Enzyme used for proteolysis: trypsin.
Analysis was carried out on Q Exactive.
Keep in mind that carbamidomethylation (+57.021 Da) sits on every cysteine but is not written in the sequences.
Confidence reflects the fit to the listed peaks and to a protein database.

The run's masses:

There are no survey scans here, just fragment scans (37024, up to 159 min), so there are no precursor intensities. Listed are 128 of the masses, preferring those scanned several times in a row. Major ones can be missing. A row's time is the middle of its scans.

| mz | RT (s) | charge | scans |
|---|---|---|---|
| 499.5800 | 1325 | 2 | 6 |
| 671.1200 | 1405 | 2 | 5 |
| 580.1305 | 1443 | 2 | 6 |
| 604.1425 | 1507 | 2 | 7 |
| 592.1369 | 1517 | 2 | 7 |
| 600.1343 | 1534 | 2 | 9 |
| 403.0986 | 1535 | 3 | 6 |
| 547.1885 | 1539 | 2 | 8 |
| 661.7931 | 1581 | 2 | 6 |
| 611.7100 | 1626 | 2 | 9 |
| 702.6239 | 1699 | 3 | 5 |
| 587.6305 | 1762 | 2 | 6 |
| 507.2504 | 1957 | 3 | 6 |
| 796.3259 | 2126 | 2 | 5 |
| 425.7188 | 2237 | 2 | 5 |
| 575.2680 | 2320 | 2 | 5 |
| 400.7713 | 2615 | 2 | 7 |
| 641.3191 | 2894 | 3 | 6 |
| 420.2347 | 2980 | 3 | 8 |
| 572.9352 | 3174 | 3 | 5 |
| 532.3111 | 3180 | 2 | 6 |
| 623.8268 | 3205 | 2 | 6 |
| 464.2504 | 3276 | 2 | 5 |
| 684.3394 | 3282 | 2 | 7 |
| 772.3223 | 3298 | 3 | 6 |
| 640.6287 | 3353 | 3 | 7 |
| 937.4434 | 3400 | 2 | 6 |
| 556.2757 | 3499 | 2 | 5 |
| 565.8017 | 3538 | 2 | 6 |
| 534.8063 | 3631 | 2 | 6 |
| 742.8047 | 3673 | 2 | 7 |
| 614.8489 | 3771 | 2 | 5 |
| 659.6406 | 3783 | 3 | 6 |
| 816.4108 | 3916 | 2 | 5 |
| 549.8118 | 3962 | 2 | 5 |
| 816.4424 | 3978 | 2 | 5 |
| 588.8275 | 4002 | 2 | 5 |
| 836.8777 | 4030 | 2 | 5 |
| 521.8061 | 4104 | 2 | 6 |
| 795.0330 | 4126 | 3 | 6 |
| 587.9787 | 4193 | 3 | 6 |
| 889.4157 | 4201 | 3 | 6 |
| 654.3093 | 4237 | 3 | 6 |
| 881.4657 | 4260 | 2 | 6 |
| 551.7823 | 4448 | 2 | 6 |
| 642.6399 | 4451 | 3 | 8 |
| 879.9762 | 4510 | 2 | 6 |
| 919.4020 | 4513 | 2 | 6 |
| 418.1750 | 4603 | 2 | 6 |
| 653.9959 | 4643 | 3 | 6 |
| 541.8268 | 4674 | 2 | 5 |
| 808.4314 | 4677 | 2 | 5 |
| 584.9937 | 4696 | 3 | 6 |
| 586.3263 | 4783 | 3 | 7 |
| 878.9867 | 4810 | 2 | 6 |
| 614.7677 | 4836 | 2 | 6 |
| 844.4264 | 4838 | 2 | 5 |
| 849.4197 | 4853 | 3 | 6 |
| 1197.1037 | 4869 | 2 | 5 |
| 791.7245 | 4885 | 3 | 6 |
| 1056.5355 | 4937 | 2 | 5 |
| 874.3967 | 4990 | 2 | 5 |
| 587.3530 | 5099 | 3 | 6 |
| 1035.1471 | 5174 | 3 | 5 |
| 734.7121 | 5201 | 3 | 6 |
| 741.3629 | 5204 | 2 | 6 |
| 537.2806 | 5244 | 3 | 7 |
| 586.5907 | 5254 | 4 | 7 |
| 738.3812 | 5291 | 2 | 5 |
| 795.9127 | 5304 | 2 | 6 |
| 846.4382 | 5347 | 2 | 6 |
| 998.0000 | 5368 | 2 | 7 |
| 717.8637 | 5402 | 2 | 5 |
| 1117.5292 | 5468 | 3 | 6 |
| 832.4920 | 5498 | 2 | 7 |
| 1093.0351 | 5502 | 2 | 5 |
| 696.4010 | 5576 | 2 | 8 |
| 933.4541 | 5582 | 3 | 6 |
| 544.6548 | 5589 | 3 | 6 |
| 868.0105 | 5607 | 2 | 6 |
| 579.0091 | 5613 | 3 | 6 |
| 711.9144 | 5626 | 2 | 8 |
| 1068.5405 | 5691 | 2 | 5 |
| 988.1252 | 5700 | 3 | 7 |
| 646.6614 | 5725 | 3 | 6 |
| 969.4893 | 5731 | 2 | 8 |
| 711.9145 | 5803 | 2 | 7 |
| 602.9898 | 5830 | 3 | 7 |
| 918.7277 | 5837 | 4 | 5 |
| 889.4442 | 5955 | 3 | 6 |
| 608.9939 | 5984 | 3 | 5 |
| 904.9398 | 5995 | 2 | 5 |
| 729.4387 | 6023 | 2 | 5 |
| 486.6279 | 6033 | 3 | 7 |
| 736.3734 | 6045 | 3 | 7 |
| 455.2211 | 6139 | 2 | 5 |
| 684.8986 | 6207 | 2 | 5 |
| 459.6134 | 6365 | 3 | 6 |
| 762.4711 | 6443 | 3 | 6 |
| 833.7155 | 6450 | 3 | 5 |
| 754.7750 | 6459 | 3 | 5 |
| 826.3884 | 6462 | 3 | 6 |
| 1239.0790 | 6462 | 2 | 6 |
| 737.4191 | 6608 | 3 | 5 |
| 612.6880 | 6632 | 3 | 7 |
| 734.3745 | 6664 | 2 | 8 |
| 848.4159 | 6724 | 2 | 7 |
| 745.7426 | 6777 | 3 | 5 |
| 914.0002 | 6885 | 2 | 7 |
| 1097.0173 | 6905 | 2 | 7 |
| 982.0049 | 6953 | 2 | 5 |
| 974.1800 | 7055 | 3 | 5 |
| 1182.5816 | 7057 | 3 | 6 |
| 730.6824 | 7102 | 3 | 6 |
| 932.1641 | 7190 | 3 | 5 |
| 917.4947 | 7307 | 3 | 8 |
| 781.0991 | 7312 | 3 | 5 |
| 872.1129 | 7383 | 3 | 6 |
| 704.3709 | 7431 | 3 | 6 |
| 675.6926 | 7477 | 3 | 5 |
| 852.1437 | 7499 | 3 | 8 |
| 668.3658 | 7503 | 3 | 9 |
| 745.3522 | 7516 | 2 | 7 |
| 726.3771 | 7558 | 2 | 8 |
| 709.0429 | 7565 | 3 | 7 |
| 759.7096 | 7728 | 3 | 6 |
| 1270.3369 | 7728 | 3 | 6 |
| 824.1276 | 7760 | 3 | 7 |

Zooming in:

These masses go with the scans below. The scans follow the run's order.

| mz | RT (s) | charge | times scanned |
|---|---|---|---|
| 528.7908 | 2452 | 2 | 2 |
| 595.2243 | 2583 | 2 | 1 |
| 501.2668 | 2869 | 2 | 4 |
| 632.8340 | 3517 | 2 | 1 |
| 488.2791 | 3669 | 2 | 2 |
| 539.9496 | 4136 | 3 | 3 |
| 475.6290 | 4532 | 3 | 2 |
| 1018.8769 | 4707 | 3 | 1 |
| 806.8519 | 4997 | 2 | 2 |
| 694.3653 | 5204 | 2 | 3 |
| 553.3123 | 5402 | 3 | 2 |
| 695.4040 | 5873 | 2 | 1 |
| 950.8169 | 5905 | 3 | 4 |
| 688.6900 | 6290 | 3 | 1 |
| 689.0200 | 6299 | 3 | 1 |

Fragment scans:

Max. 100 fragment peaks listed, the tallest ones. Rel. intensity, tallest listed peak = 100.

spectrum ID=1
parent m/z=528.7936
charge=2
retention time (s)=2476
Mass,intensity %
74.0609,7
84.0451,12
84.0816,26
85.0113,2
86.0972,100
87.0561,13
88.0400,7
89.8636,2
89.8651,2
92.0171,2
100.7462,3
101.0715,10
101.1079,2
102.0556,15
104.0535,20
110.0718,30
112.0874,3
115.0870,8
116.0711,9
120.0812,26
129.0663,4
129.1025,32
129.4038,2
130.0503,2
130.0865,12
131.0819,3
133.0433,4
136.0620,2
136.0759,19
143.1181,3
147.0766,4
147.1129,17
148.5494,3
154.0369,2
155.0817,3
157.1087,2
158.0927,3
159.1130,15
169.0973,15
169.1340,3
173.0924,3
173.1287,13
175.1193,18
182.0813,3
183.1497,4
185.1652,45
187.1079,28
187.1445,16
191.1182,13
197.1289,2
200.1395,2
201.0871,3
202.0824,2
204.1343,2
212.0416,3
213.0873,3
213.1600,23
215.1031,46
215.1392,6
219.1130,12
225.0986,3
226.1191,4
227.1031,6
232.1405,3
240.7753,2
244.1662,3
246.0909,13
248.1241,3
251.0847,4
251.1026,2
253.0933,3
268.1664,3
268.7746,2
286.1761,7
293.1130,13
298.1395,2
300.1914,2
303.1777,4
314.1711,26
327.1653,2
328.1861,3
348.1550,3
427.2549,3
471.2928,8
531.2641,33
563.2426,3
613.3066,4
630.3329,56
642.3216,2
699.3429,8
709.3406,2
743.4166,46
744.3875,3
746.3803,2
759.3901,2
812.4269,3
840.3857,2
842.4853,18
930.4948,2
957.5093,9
Candidate: VDVLVNNGAR
Confidence: 99%
Other contenders: none
Peak labels:
* 86.0972 = immonium L/I
* 630.3329 = y6
* 743.4166 = y7
* 215.1031 = b2
* 531.2641 = y5
* 187.1079 = a2
* 314.1711 = b3
* 842.4853 = y8
* 175.1193 = y1
* 87.0561 = immonium N
* 957.5093 = y9
* 286.1761 = a3
* 88.0400 = immonium D
* 303.1777 = y3
* 613.3066 = y6-NH3
* 112.0874 = immonium R-NH3
* 328.1861 = internal-DVL
* 158.0927 = y1-NH3
* 427.2549 = b4
* 157.1087 = y1-H2O

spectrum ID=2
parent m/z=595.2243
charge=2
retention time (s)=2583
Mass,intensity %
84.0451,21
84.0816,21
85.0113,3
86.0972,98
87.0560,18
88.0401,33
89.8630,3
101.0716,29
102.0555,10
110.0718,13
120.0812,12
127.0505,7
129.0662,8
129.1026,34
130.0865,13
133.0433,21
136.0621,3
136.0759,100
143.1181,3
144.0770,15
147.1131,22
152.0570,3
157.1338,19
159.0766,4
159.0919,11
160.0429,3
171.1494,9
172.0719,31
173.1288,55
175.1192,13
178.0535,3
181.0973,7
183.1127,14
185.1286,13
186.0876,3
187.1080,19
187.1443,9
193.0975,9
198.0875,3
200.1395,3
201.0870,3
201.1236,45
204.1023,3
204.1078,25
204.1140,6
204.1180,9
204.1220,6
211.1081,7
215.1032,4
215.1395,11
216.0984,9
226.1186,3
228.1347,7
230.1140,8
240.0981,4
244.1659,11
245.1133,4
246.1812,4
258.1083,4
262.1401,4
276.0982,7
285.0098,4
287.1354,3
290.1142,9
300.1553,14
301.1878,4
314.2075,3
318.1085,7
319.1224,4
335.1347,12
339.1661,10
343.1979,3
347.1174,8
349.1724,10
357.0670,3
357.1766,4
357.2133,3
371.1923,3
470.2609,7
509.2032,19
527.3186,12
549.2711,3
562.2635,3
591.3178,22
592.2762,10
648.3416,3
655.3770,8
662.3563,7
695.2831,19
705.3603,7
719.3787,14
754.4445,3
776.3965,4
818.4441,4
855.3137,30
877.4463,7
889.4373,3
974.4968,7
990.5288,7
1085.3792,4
Candidate: NGYCWCSDK
Confidence: 99%
Other contenders: none
Peak labels:
* 136.0759 = immonium Y
* 129.1026 = y1-H2O
* 88.0401 = immonium D
* 172.0719 = b2
* 855.3137 = y6
* 147.1131 = y1
* 133.0433 = immonium C(cam)
* 84.0816 = immonium K-NH3
* 695.2831 = y5
* 509.2032 = y4
* 87.0560 = a1
* 144.0770 = a2
* 130.0865 = y1-NH3
* 335.1347 = b3
* 159.0919 = immonium W
* 349.1724 = y3
* 318.1085 = b3-NH3
* 245.1133 = y2-NH3
* 262.1401 = y2
Probably mixed in: TVLTNAPIM(+15.99)SK [z=2] - b2 201.1236, b3 314.2075, y5 591.3178, y6 662.3563, y7 776.3965, y8 877.4463, y9 990.5288

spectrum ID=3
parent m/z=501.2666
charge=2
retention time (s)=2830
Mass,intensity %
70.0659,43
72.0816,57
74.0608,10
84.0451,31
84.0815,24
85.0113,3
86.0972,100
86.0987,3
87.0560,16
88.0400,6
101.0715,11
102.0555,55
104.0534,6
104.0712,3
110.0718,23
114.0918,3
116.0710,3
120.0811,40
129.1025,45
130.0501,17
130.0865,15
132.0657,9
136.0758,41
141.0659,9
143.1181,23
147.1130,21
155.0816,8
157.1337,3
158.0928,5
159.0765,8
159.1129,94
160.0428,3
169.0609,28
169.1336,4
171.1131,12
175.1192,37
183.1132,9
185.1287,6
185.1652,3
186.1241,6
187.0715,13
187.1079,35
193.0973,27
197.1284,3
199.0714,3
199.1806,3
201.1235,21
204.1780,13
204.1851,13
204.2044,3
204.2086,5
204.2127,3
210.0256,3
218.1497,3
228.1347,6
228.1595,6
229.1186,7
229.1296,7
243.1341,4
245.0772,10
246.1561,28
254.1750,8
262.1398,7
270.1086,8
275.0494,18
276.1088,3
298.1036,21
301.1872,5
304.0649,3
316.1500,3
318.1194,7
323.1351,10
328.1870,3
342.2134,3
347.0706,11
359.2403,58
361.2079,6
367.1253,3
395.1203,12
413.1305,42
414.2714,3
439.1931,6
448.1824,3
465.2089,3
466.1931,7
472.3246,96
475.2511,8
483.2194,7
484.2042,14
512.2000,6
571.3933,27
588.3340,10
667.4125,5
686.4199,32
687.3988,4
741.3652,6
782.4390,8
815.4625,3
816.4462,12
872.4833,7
Candidate: EGEDVILAR
Confidence: 99%
Other contenders: none
Peak labels:
* 86.0972 = immonium L/I
* 472.3246 = y4
* 359.2403 = y3
* 72.0816 = immonium V
* 102.0555 = a1
* 413.1305 = b4-H2O
* 175.1192 = y1
* 686.4199 = y6
* 84.0451 = immonium E-H2O
* 246.1561 = y2
* 169.0609 = b2-H2O
* 571.3933 = y5
* 298.1036 = b3-H2O
* 187.0715 = b2
* 245.0772 = internal-ED
* 159.0765 = a2
* 229.1296 = y2-NH3
* 872.4833 = y8
* 185.1287 = internal-LA
* 512.2000 = b5-H2O
* 88.0400 = immonium D
* 158.0928 = y1-NH3
* 157.1337 = internal-LA-CO
* 342.2134 = y3-NH3
* 328.1870 = internal-DVI
* 815.4625 = y7
Probably mixed in: GYDGPVLGPK [z=2] - y1 147.1130, y3 301.1872, y4 414.2714, y7 667.4125, y8 782.4390

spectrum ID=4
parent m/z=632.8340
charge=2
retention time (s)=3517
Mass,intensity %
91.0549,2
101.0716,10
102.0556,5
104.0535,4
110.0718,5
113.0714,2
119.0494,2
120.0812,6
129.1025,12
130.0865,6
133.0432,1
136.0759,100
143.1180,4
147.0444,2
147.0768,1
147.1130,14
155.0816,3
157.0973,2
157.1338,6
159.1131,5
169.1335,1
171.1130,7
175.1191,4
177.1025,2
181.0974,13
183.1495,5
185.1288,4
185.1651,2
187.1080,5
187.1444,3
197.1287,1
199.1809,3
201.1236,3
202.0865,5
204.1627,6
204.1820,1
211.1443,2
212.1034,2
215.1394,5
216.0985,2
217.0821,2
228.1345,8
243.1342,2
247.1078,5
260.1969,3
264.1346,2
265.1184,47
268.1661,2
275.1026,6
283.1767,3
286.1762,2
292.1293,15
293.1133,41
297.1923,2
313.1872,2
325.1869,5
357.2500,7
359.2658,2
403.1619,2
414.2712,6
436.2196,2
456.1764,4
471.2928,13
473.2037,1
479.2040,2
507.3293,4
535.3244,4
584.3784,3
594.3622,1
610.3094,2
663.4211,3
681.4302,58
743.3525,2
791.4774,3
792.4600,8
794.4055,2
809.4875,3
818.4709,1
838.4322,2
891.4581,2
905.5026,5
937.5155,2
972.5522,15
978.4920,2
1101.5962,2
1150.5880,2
Candidate: YEYQPLGGPIK
Confidence: 99%
Other contenders: none
Peak labels:
* 136.0759 = immonium Y
* 681.4302 = y7
* 265.1184 = a2
* 293.1133 = b2
* 972.5522 = y9
* 292.1293 = internal-YQ
* 147.1130 = y1
* 471.2928 = y5
* 129.1025 = y1-H2O
* 101.0716 = immonium Q
* 792.4600 = y8-NH3
* 228.1345 = internal-LGG
* 357.2500 = y3
* 171.1130 = internal-LG
* 414.2712 = y4
* 130.0865 = y1-NH3
* 275.1026 = b2-H2O
* 183.1495 = internal-PL-CO
* 102.0556 = immonium E
* 325.1869 = internal-PLGG
* 535.3244 = internal-PLGGPI
* 456.1764 = b3
* 143.1180 = internal-LG-CO
* 260.1969 = y2
* 155.0816 = internal-GP
* 809.4875 = y8
* 584.3784 = y6
* 211.1443 = internal-PL
* 1101.5962 = y10
* 212.1034 = internal-GGP
* 268.1661 = internal-PLG
* 264.1346 = internal-YQ-CO

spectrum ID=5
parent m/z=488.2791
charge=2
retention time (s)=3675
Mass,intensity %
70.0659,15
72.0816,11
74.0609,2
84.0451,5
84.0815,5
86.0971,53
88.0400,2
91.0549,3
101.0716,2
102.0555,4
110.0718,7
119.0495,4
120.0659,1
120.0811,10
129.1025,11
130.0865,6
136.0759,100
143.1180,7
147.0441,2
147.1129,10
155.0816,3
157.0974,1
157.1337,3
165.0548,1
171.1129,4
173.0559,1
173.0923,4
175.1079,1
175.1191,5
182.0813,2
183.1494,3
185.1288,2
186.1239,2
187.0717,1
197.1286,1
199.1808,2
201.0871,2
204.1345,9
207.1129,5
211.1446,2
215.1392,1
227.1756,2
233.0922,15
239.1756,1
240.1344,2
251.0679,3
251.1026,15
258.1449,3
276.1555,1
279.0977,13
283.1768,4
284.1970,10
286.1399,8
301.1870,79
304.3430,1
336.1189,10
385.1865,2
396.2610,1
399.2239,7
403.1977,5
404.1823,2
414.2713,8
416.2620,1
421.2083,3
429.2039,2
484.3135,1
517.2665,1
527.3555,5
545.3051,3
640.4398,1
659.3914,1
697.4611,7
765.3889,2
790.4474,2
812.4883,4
Candidate: YDGILLPGK
Confidence: 99%
Other contenders: none
Peak labels:
* 136.0759 = immonium Y
* 301.1870 = y3
* 86.0971 = immonium L/I
* 251.1026 = a2
* 70.0659 = immonium P
* 279.0977 = b2
* 129.1025 = y1-H2O
* 284.1970 = internal-GIL
* 147.1129 = y1
* 336.1189 = b3
* 204.1345 = y2
* 414.2713 = y4
* 286.1399 = internal-DGI
* 697.4611 = y7
* 143.1180 = internal-GI-CO
* 399.2239 = internal-DGIL
* 130.0865 = y1-NH3
* 527.3555 = y5
* 84.0815 = immonium K-NH3
* 171.1129 = internal-GI
* 812.4883 = y8
* 283.1768 = y3-H2O
* 183.1494 = internal-LP-CO
* 155.0816 = internal-PG
* 199.1808 = internal-IL-CO
* 211.1446 = internal-LP
* 88.0400 = immonium D
* 186.1239 = y2-H2O
* 227.1756 = internal-IL
* 396.2610 = y4-H2O
* 173.0559 = internal-DG
* 640.4398 = y6

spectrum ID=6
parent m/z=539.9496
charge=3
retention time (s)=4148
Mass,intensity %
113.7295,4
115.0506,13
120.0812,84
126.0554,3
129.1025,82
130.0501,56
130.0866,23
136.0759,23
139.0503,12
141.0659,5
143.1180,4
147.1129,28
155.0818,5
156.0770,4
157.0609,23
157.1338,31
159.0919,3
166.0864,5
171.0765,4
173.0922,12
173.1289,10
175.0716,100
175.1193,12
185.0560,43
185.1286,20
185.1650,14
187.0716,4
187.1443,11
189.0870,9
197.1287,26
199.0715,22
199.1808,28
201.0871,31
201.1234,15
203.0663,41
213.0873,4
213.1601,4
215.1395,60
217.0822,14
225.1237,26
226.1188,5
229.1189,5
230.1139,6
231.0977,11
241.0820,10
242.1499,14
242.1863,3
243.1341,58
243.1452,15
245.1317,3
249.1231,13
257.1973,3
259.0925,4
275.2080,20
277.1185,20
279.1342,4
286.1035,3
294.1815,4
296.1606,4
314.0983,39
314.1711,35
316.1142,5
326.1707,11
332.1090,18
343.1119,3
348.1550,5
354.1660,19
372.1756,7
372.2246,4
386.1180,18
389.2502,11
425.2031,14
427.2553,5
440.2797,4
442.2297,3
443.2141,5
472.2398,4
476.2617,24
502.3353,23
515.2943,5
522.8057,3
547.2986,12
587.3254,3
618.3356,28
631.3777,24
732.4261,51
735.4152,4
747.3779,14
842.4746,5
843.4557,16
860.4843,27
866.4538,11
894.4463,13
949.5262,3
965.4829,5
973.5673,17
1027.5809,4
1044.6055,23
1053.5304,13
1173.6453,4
Candidate: DSELEALQTELNKK
Confidence: 99%
Other contenders: none
Peak labels:
* 175.0716 = a2
* 129.1025 = y1-H2O
* 732.4261 = y6
* 185.0560 = b2-H2O
* 203.0663 = b2
* 314.0983 = b3-H2O
* 314.1711 = internal-LEA
* 147.1129 = y1
* 860.4843 = y7
* 631.3777 = y5
* 1044.6055 = y9
* 502.3353 = y4
* 130.0866 = y1-NH3
* 275.2080 = y2
* 354.1660 = internal-ELE-H2O
* 332.1090 = b3
* 973.5673 = y8
* 843.4557 = y7-NH3
* 389.2502 = y3
* 372.1756 = internal-ELE
* 842.4746 = y7-H2O
* 443.2141 = internal-ELEA
* 427.2553 = internal-LEAL
* 372.2246 = y3-NH3
* 1173.6453 = y10
* 296.1606 = internal-LEA-H2O
* 1027.5809 = y9-NH3
* 472.2398 = internal-LQTE
* 442.2297 = internal-EALQ
* 257.1973 = y2-H2O
* 522.8057 = y9^2
* 587.3254 = y10^2

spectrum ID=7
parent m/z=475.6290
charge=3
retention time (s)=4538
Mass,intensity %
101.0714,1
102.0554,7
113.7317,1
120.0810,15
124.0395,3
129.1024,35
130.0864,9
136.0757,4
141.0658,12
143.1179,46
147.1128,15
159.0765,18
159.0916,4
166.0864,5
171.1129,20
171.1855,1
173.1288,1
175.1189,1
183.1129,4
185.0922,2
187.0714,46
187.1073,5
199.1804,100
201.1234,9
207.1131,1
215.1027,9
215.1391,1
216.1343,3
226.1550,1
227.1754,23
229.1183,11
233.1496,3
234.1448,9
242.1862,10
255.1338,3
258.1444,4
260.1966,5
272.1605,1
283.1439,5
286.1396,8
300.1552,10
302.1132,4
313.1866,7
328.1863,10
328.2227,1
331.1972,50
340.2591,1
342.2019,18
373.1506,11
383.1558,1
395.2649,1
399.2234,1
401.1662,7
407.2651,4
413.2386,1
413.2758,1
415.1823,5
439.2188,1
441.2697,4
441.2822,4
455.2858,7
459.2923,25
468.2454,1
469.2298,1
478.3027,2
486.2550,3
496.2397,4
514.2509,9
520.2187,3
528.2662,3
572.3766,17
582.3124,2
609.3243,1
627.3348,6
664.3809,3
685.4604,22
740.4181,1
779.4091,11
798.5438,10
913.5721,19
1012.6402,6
Candidate: LLGEVDLLIKPSK
Confidence: 99%
Other contenders: none
Peak labels:
* 199.1804 = a2
* 331.1972 = y3
* 143.1179 = internal-LG-CO
* 187.0714 = internal-GE
* 129.1024 = y1-H2O
* 459.2923 = y4
* 227.1754 = b2
* 685.4604 = y6
* 171.1129 = internal-LG
* 913.5721 = y8
* 342.2019 = internal-DLL
* 159.0765 = internal-GE-CO
* 572.3766 = y5
* 147.1128 = y1
* 229.1183 = internal-EV
* 798.5438 = y7
* 300.1552 = internal-LGE
* 328.1863 = internal-VDL
* 242.1862 = internal-IK
* 201.1234 = internal-EV-CO
* 130.0864 = y1-NH3
* 215.1027 = internal-VD
* 234.1448 = y2
* 286.1396 = internal-GEV
* 401.1662 = internal-GEVD
* 313.1866 = y3-H2O
* 102.0554 = immonium E
* 455.2858 = internal-DLLI
* 1012.6402 = y9
* 627.3348 = b6
* 187.1073 = internal-VD-CO
* 441.2822 = y4-H2O
* 441.2697 = internal-VDLL
* 216.1343 = y2-H2O
* 185.0922 = internal-PS
* 340.2591 = internal-LLI
* 226.1550 = internal-KP
* 609.3243 = b6-H2O
* 399.2234 = internal-LGEV
* 740.4181 = b7
* 413.2386 = b4

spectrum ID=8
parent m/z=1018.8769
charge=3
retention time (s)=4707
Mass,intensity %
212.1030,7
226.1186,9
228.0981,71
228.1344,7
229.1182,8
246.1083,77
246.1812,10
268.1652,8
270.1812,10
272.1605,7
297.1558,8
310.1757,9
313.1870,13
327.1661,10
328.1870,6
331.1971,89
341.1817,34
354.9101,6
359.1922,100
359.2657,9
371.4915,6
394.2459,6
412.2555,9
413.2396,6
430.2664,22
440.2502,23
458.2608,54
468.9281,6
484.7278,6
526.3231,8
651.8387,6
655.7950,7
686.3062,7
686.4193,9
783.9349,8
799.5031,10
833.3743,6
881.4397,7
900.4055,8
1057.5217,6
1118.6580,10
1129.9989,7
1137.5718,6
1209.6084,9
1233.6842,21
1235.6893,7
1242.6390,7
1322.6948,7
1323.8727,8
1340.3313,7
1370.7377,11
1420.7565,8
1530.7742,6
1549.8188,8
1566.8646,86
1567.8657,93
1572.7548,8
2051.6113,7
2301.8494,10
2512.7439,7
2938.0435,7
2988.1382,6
Candidate: STGLVIDSGATQTSAVPVHDGYVLQQAIVK
Confidence: 90%
Other contenders: none
Peak labels:
* 359.1922 = b4
* 1567.8657 = y14 13C
* 331.1971 = a4
* 1566.8646 = y14
* 246.1083 = b3
* 228.0981 = b3-H2O
* 458.2608 = b5
* 341.1817 = b4-H2O
* 440.2502 = b5-H2O
* 430.2664 = a5
* 1233.6842 = y11
* 313.1870 = internal-QAI
* 1370.7377 = y12
* 246.1812 = y2
* 1118.6580 = y10
* 799.5031 = y7
* 270.1812 = internal-GLV
* 359.2657 = y3
* 412.2555 = internal-QAIV
* 686.4193 = y6
* 268.1652 = internal-AVP
* 783.9349 = y14^2
* 229.1182 = internal-ID
* 272.1605 = internal-TGL
* 1242.6390 = y24^2
* 328.1870 = internal-VID

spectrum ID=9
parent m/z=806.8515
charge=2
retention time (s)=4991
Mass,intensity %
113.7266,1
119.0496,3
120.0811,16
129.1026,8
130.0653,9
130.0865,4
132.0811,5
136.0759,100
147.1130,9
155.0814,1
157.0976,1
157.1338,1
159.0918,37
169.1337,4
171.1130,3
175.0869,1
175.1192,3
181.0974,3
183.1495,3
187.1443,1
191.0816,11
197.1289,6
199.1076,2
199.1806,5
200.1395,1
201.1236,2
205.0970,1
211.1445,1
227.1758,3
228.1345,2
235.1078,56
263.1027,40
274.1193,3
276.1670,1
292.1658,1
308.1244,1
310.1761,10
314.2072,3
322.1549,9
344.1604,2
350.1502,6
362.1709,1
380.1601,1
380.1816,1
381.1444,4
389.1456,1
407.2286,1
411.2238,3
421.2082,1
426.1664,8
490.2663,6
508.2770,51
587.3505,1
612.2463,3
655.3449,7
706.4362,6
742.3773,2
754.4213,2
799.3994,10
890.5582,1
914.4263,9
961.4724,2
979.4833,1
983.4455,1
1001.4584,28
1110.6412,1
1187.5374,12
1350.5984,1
Candidate: DFYWSDGSFPTYK
Confidence: 99%
Other contenders: none
Peak labels:
* 136.0759 = immonium Y
* 235.1078 = a2
* 508.2770 = y4
* 263.1027 = b2
* 159.0918 = immonium W
* 1001.4584 = y9
* 120.0811 = immonium F
* 1187.5374 = y10
* 310.1761 = y2
* 799.3994 = y7
* 147.1130 = y1
* 322.1549 = internal-YW-CO
* 914.4263 = y8
* 426.1664 = b3
* 129.1026 = y1-H2O
* 655.3449 = y5
* 350.1502 = internal-YW
* 490.2663 = y4-H2O
* 130.0865 = y1-NH3
* 411.2238 = y3
* 181.0974 = internal-PT-H2O
* 274.1193 = internal-WS
* 612.2463 = b4
* 171.1130 = internal-PT-CO
* 199.1076 = internal-PT
* 742.3773 = y6
* 344.1604 = internal-PTY-H2O
* 362.1709 = internal-PTY
* 1350.5984 = y11
* 983.4455 = y9-H2O
* 389.1456 = internal-WSD
* 292.1658 = y2-H2O

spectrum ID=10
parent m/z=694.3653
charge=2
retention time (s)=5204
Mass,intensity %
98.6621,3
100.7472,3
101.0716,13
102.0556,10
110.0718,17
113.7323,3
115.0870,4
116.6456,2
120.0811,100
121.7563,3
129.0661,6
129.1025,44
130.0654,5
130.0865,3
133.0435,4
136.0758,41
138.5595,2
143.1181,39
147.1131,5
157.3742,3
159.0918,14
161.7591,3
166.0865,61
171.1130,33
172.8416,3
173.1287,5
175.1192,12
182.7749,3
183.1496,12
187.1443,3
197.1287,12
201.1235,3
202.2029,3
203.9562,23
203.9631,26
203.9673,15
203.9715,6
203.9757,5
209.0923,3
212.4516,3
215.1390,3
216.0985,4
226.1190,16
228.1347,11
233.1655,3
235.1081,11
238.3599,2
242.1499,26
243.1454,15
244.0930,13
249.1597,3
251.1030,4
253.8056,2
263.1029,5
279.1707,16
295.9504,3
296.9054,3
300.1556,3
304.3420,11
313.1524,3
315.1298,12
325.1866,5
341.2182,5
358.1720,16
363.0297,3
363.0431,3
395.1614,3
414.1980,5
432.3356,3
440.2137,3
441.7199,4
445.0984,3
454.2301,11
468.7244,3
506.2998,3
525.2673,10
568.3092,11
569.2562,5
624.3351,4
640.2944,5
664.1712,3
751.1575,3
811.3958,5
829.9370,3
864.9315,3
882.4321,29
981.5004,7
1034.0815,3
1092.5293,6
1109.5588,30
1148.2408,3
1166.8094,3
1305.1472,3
Candidate: NKDPINEAVAGLF
Confidence: 99%
Other contenders: none
Peak labels:
* 120.0811 = immonium F
* 166.0865 = y1
* 1109.5588 = b11
* 882.4321 = b8
* 242.1499 = internal-AVA
* 279.1707 = y2
* 358.1720 = b3
* 226.1190 = b2-NH3
* 243.1454 = b2
* 315.1298 = internal-NEA
* 568.3092 = b5
* 228.1347 = internal-VAG
* 454.2301 = internal-PINE
* 102.0556 = immonium E
* 525.2673 = internal-PINEA
* 981.5004 = b9
* 1092.5293 = b11-NH3
* 414.1980 = internal-NEAV
* 811.3958 = b7
* 341.2182 = internal-VAGL
* 325.1866 = internal-PIN
* 624.3351 = internal-PINEAV
* 441.7199 = b8^2
* 300.1556 = internal-EAV
* 440.2137 = internal-DPIN
* 506.2998 = y5

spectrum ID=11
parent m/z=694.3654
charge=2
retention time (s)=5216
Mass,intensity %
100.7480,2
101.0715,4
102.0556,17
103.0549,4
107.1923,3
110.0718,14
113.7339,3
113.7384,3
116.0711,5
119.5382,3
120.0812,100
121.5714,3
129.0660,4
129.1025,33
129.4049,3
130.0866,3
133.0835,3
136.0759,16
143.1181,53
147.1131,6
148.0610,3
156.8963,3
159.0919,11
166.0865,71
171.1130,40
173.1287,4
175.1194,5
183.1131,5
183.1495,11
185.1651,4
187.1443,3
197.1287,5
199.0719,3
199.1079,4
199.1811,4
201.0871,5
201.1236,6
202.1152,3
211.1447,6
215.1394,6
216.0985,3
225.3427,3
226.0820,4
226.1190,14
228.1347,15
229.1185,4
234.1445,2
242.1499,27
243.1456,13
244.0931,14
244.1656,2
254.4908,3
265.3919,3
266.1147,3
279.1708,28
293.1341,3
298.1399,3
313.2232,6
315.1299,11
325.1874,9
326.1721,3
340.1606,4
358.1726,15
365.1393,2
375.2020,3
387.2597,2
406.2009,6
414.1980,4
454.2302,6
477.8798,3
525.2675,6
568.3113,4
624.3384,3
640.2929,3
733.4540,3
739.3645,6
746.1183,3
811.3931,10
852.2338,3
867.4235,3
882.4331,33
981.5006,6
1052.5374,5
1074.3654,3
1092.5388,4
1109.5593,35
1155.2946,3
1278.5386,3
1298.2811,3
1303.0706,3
Same precursor as scan 10 and at about the same time. Recurring here: that scan's b3, b5, b7, b8, b9, b11, y1 and y2.
Candidate: NKDPINEAVAGLF
Confidence: 99%
Other contenders: none
Peak labels:
* 120.0812 = immonium F
* 166.0865 = y1
* 143.1181 = internal-AV-CO
* 171.1130 = internal-AV
* 1109.5593 = b11
* 882.4331 = b8
* 279.1708 = y2
* 242.1499 = internal-AVA
* 102.0556 = immonium E
* 228.1347 = internal-IN
* 358.1726 = b3
* 244.0931 = internal-NE
* 226.1190 = b2-NH3
* 243.1456 = b2
* 315.1299 = internal-NEA
* 183.1495 = internal-PI-CO
* 811.3931 = b7
* 325.1874 = internal-PIN
* 525.2675 = internal-PINEA
* 981.5006 = b9
* 454.2302 = internal-PINE
* 406.2009 = b7^2
* 211.1447 = internal-PI
* 1052.5374 = b10
* 201.0871 = internal-EA
* 1092.5388 = b11-NH3
* 129.0660 = internal-AG
* 101.0715 = internal-AG-CO
* 414.1980 = internal-NEAV
* 568.3113 = b5
* 340.1606 = b3-H2O
* 226.0820 = internal-NE-H2O
* 216.0985 = internal-NE-CO
* 326.1721 = internal-DPI
* 624.3384 = internal-PINEAV

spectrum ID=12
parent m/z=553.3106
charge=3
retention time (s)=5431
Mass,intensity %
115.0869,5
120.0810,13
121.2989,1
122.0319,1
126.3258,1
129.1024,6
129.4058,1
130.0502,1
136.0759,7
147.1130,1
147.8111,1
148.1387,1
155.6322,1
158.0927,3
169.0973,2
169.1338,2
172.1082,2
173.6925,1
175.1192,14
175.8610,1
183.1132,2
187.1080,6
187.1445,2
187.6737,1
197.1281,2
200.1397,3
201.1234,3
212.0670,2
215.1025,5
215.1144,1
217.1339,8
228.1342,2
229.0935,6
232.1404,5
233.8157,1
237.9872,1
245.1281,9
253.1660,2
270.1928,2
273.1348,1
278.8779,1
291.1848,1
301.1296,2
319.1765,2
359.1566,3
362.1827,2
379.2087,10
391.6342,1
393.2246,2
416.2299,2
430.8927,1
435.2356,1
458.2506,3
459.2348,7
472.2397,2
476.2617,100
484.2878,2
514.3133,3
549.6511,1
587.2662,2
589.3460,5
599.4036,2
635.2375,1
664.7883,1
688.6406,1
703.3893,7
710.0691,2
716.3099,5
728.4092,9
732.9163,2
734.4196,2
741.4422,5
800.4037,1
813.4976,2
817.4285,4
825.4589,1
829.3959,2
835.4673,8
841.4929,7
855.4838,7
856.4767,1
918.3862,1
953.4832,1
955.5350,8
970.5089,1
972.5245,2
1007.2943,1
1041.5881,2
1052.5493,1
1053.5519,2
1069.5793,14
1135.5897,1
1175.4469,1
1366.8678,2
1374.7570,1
Candidate: VDIRPFINNLPFGR
Confidence: 99%
Other contenders: none
Peak labels:
* 476.2617 = y4
* 175.1192 = y1
* 1069.5793 = b9
* 120.0810 = immonium F
* 379.2087 = y3
* 245.1281 = internal-PF
* 728.4092 = b6
* 955.5350 = b8
* 217.1339 = internal-PF-CO
* 841.4929 = b7
* 703.3893 = y6
* 459.2348 = y4-NH3
* 187.1080 = a2
* 229.0935 = internal-NN
* 232.1404 = y2
* 589.3460 = y5
* 215.1025 = b2
* 817.4285 = y7
* 158.0927 = y1-NH3
* 514.3133 = internal-IRPF
* 200.1397 = internal-IN-CO
* 458.2506 = y4-H2O
* 813.4976 = a7
* 362.1827 = y3-NH3
* 270.1928 = internal-IR
* 1053.5519 = b9-NH3 13C
* 1041.5881 = a9
* 228.1342 = internal-IN
* 484.2878 = b4
* 1052.5493 = b9-NH3
* 800.4037 = y7-NH3
* 215.1144 = y2-NH3

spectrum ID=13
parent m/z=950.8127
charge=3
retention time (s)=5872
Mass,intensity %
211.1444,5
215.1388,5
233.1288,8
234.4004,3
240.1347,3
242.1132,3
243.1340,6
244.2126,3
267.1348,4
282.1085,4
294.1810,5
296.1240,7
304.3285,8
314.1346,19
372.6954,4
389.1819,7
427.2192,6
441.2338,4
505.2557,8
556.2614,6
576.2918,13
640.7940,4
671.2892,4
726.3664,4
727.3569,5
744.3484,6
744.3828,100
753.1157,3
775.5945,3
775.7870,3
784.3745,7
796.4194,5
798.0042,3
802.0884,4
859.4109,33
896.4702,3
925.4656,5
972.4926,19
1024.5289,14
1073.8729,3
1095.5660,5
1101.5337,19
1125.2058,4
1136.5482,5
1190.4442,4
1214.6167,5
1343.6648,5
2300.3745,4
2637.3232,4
Candidate: AGAPLTEGVEVALDPSELELDPAAMQAR
Confidence: 90%
Other contenders: none
Peak labels:
* 744.3828 = y7
* 859.4109 = y8
* 972.4926 = y9
* 1101.5337 = y10
* 314.1346 = internal-PSE
* 1024.5289 = b11
* 576.2918 = y5
* 505.2557 = y4
* 296.1240 = internal-PSE-H2O
* 243.1340 = internal-EL
* 427.2192 = internal-PSEL
* 556.2614 = internal-PSELE
* 727.3569 = y7-NH3
* 1214.6167 = y11
* 1343.6648 = y12
* 215.1388 = internal-LT
* 925.4656 = b10
* 211.1444 = internal-PL
* 1095.5660 = b12
* 796.4194 = b9
* 372.6954 = y7^2
* 441.2338 = internal-PLTE
* 240.1347 = internal-PAA

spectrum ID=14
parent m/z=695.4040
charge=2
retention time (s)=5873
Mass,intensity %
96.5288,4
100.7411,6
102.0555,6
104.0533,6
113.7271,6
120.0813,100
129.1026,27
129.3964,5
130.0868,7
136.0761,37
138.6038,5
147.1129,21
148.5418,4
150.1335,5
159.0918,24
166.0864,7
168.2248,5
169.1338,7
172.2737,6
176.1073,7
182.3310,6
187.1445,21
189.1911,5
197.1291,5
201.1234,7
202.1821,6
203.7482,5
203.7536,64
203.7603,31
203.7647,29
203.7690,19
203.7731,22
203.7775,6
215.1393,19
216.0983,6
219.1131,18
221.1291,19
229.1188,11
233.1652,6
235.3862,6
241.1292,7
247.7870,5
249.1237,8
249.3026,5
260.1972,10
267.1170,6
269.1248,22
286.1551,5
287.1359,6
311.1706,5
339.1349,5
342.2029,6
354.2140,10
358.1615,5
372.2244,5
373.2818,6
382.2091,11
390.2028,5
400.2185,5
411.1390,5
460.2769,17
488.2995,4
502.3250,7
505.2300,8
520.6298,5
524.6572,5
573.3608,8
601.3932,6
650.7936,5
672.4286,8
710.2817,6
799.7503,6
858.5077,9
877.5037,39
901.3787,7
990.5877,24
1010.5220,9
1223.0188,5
Candidate: GGATLIFEVELLK
Confidence: 99%
Other contenders: none
Peak labels:
* 120.0813 = immonium F
* 877.5037 = y7
* 129.1026 = y1-H2O
* 990.5877 = y8
* 269.1248 = b4-H2O
* 147.1129 = y1
* 382.2091 = b5-H2O
* 260.1972 = y2
* 505.2300 = internal-FEVE
* 130.0868 = y1-NH3
* 502.3250 = y4
* 287.1359 = b4
* 373.2818 = y3
* 601.3932 = y5
* 102.0555 = immonium E
* 342.2029 = internal-VEL
* 372.2244 = a5
* 400.2185 = b5
* 358.1615 = internal-EVE
* 390.2028 = internal-IFE

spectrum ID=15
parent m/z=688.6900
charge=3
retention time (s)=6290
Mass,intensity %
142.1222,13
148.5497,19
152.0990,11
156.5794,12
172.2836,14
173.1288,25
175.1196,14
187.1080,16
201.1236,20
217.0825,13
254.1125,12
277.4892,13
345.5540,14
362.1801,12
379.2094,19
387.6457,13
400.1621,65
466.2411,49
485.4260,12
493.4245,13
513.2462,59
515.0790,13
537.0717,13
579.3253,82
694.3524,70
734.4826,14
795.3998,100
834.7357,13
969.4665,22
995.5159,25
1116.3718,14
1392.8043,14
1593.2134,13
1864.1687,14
Candidate: DFHIILDDVSITDLSFGR at M+1
Confidence: 99%
Other contenders: none
Peak labels:
* 795.3998 = y7
* 579.3253 = y5
* 694.3524 = y6
* 400.1621 = b3
* 513.2462 = b4
* 466.2411 = y4
* 173.1288 = internal-SI-CO
* 995.5159 = y9
* 969.4665 = b8
* 201.1236 = internal-SI
* 379.2094 = y3
* 187.1080 = internal-VS
* 175.1196 = y1
* 217.0825 = internal-TD
* 362.1801 = y3-NH3

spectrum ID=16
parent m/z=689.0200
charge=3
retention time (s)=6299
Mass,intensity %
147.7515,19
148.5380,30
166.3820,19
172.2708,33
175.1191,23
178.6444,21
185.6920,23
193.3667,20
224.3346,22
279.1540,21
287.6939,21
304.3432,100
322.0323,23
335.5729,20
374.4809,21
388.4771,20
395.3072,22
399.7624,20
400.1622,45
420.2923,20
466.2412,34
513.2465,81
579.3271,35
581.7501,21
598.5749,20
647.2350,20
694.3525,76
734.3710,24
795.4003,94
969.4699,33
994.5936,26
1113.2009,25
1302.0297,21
Candidate: DFHIILDDVSITDLSFGR at M+2
Confidence: 90%
Other contenders: none
Peak labels:
* 795.4003 = y7
* 513.2465 = b4
* 694.3525 = y6
* 400.1622 = b3
* 579.3271 = y5
* 466.2412 = y4
* 969.4699 = b8
* 175.1191 = y1

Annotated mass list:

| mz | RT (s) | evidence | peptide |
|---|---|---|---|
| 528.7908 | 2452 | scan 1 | VDVLVNNGAR |
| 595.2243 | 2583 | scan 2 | NGYCWCSDK |
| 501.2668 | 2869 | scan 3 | EGEDVILAR |
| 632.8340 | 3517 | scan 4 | YEYQPLGGPIK |
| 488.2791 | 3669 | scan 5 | YDGILLPGK |
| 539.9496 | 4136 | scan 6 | DSELEALQTELNKK |
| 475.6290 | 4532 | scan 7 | LLGEVDLLIKPSK |
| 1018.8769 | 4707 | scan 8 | STGLVIDSGATQTSAVPVHDGYVLQQAIVK |
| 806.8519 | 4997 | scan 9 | DFYWSDGSFPTYK |
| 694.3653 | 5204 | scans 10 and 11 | NKDPINEAVAGLF |
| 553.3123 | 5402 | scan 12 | VDIRPFINNLPFGR |
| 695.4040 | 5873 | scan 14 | GGATLIFEVELLK |
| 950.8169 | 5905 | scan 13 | AGAPLTEGVEVALDPSELELDPAAMQAR |
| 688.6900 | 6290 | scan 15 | DFHIILDDVSITDLSFGR at M+1 |
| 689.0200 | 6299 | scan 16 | DFHIILDDVSITDLSFGR at M+2 |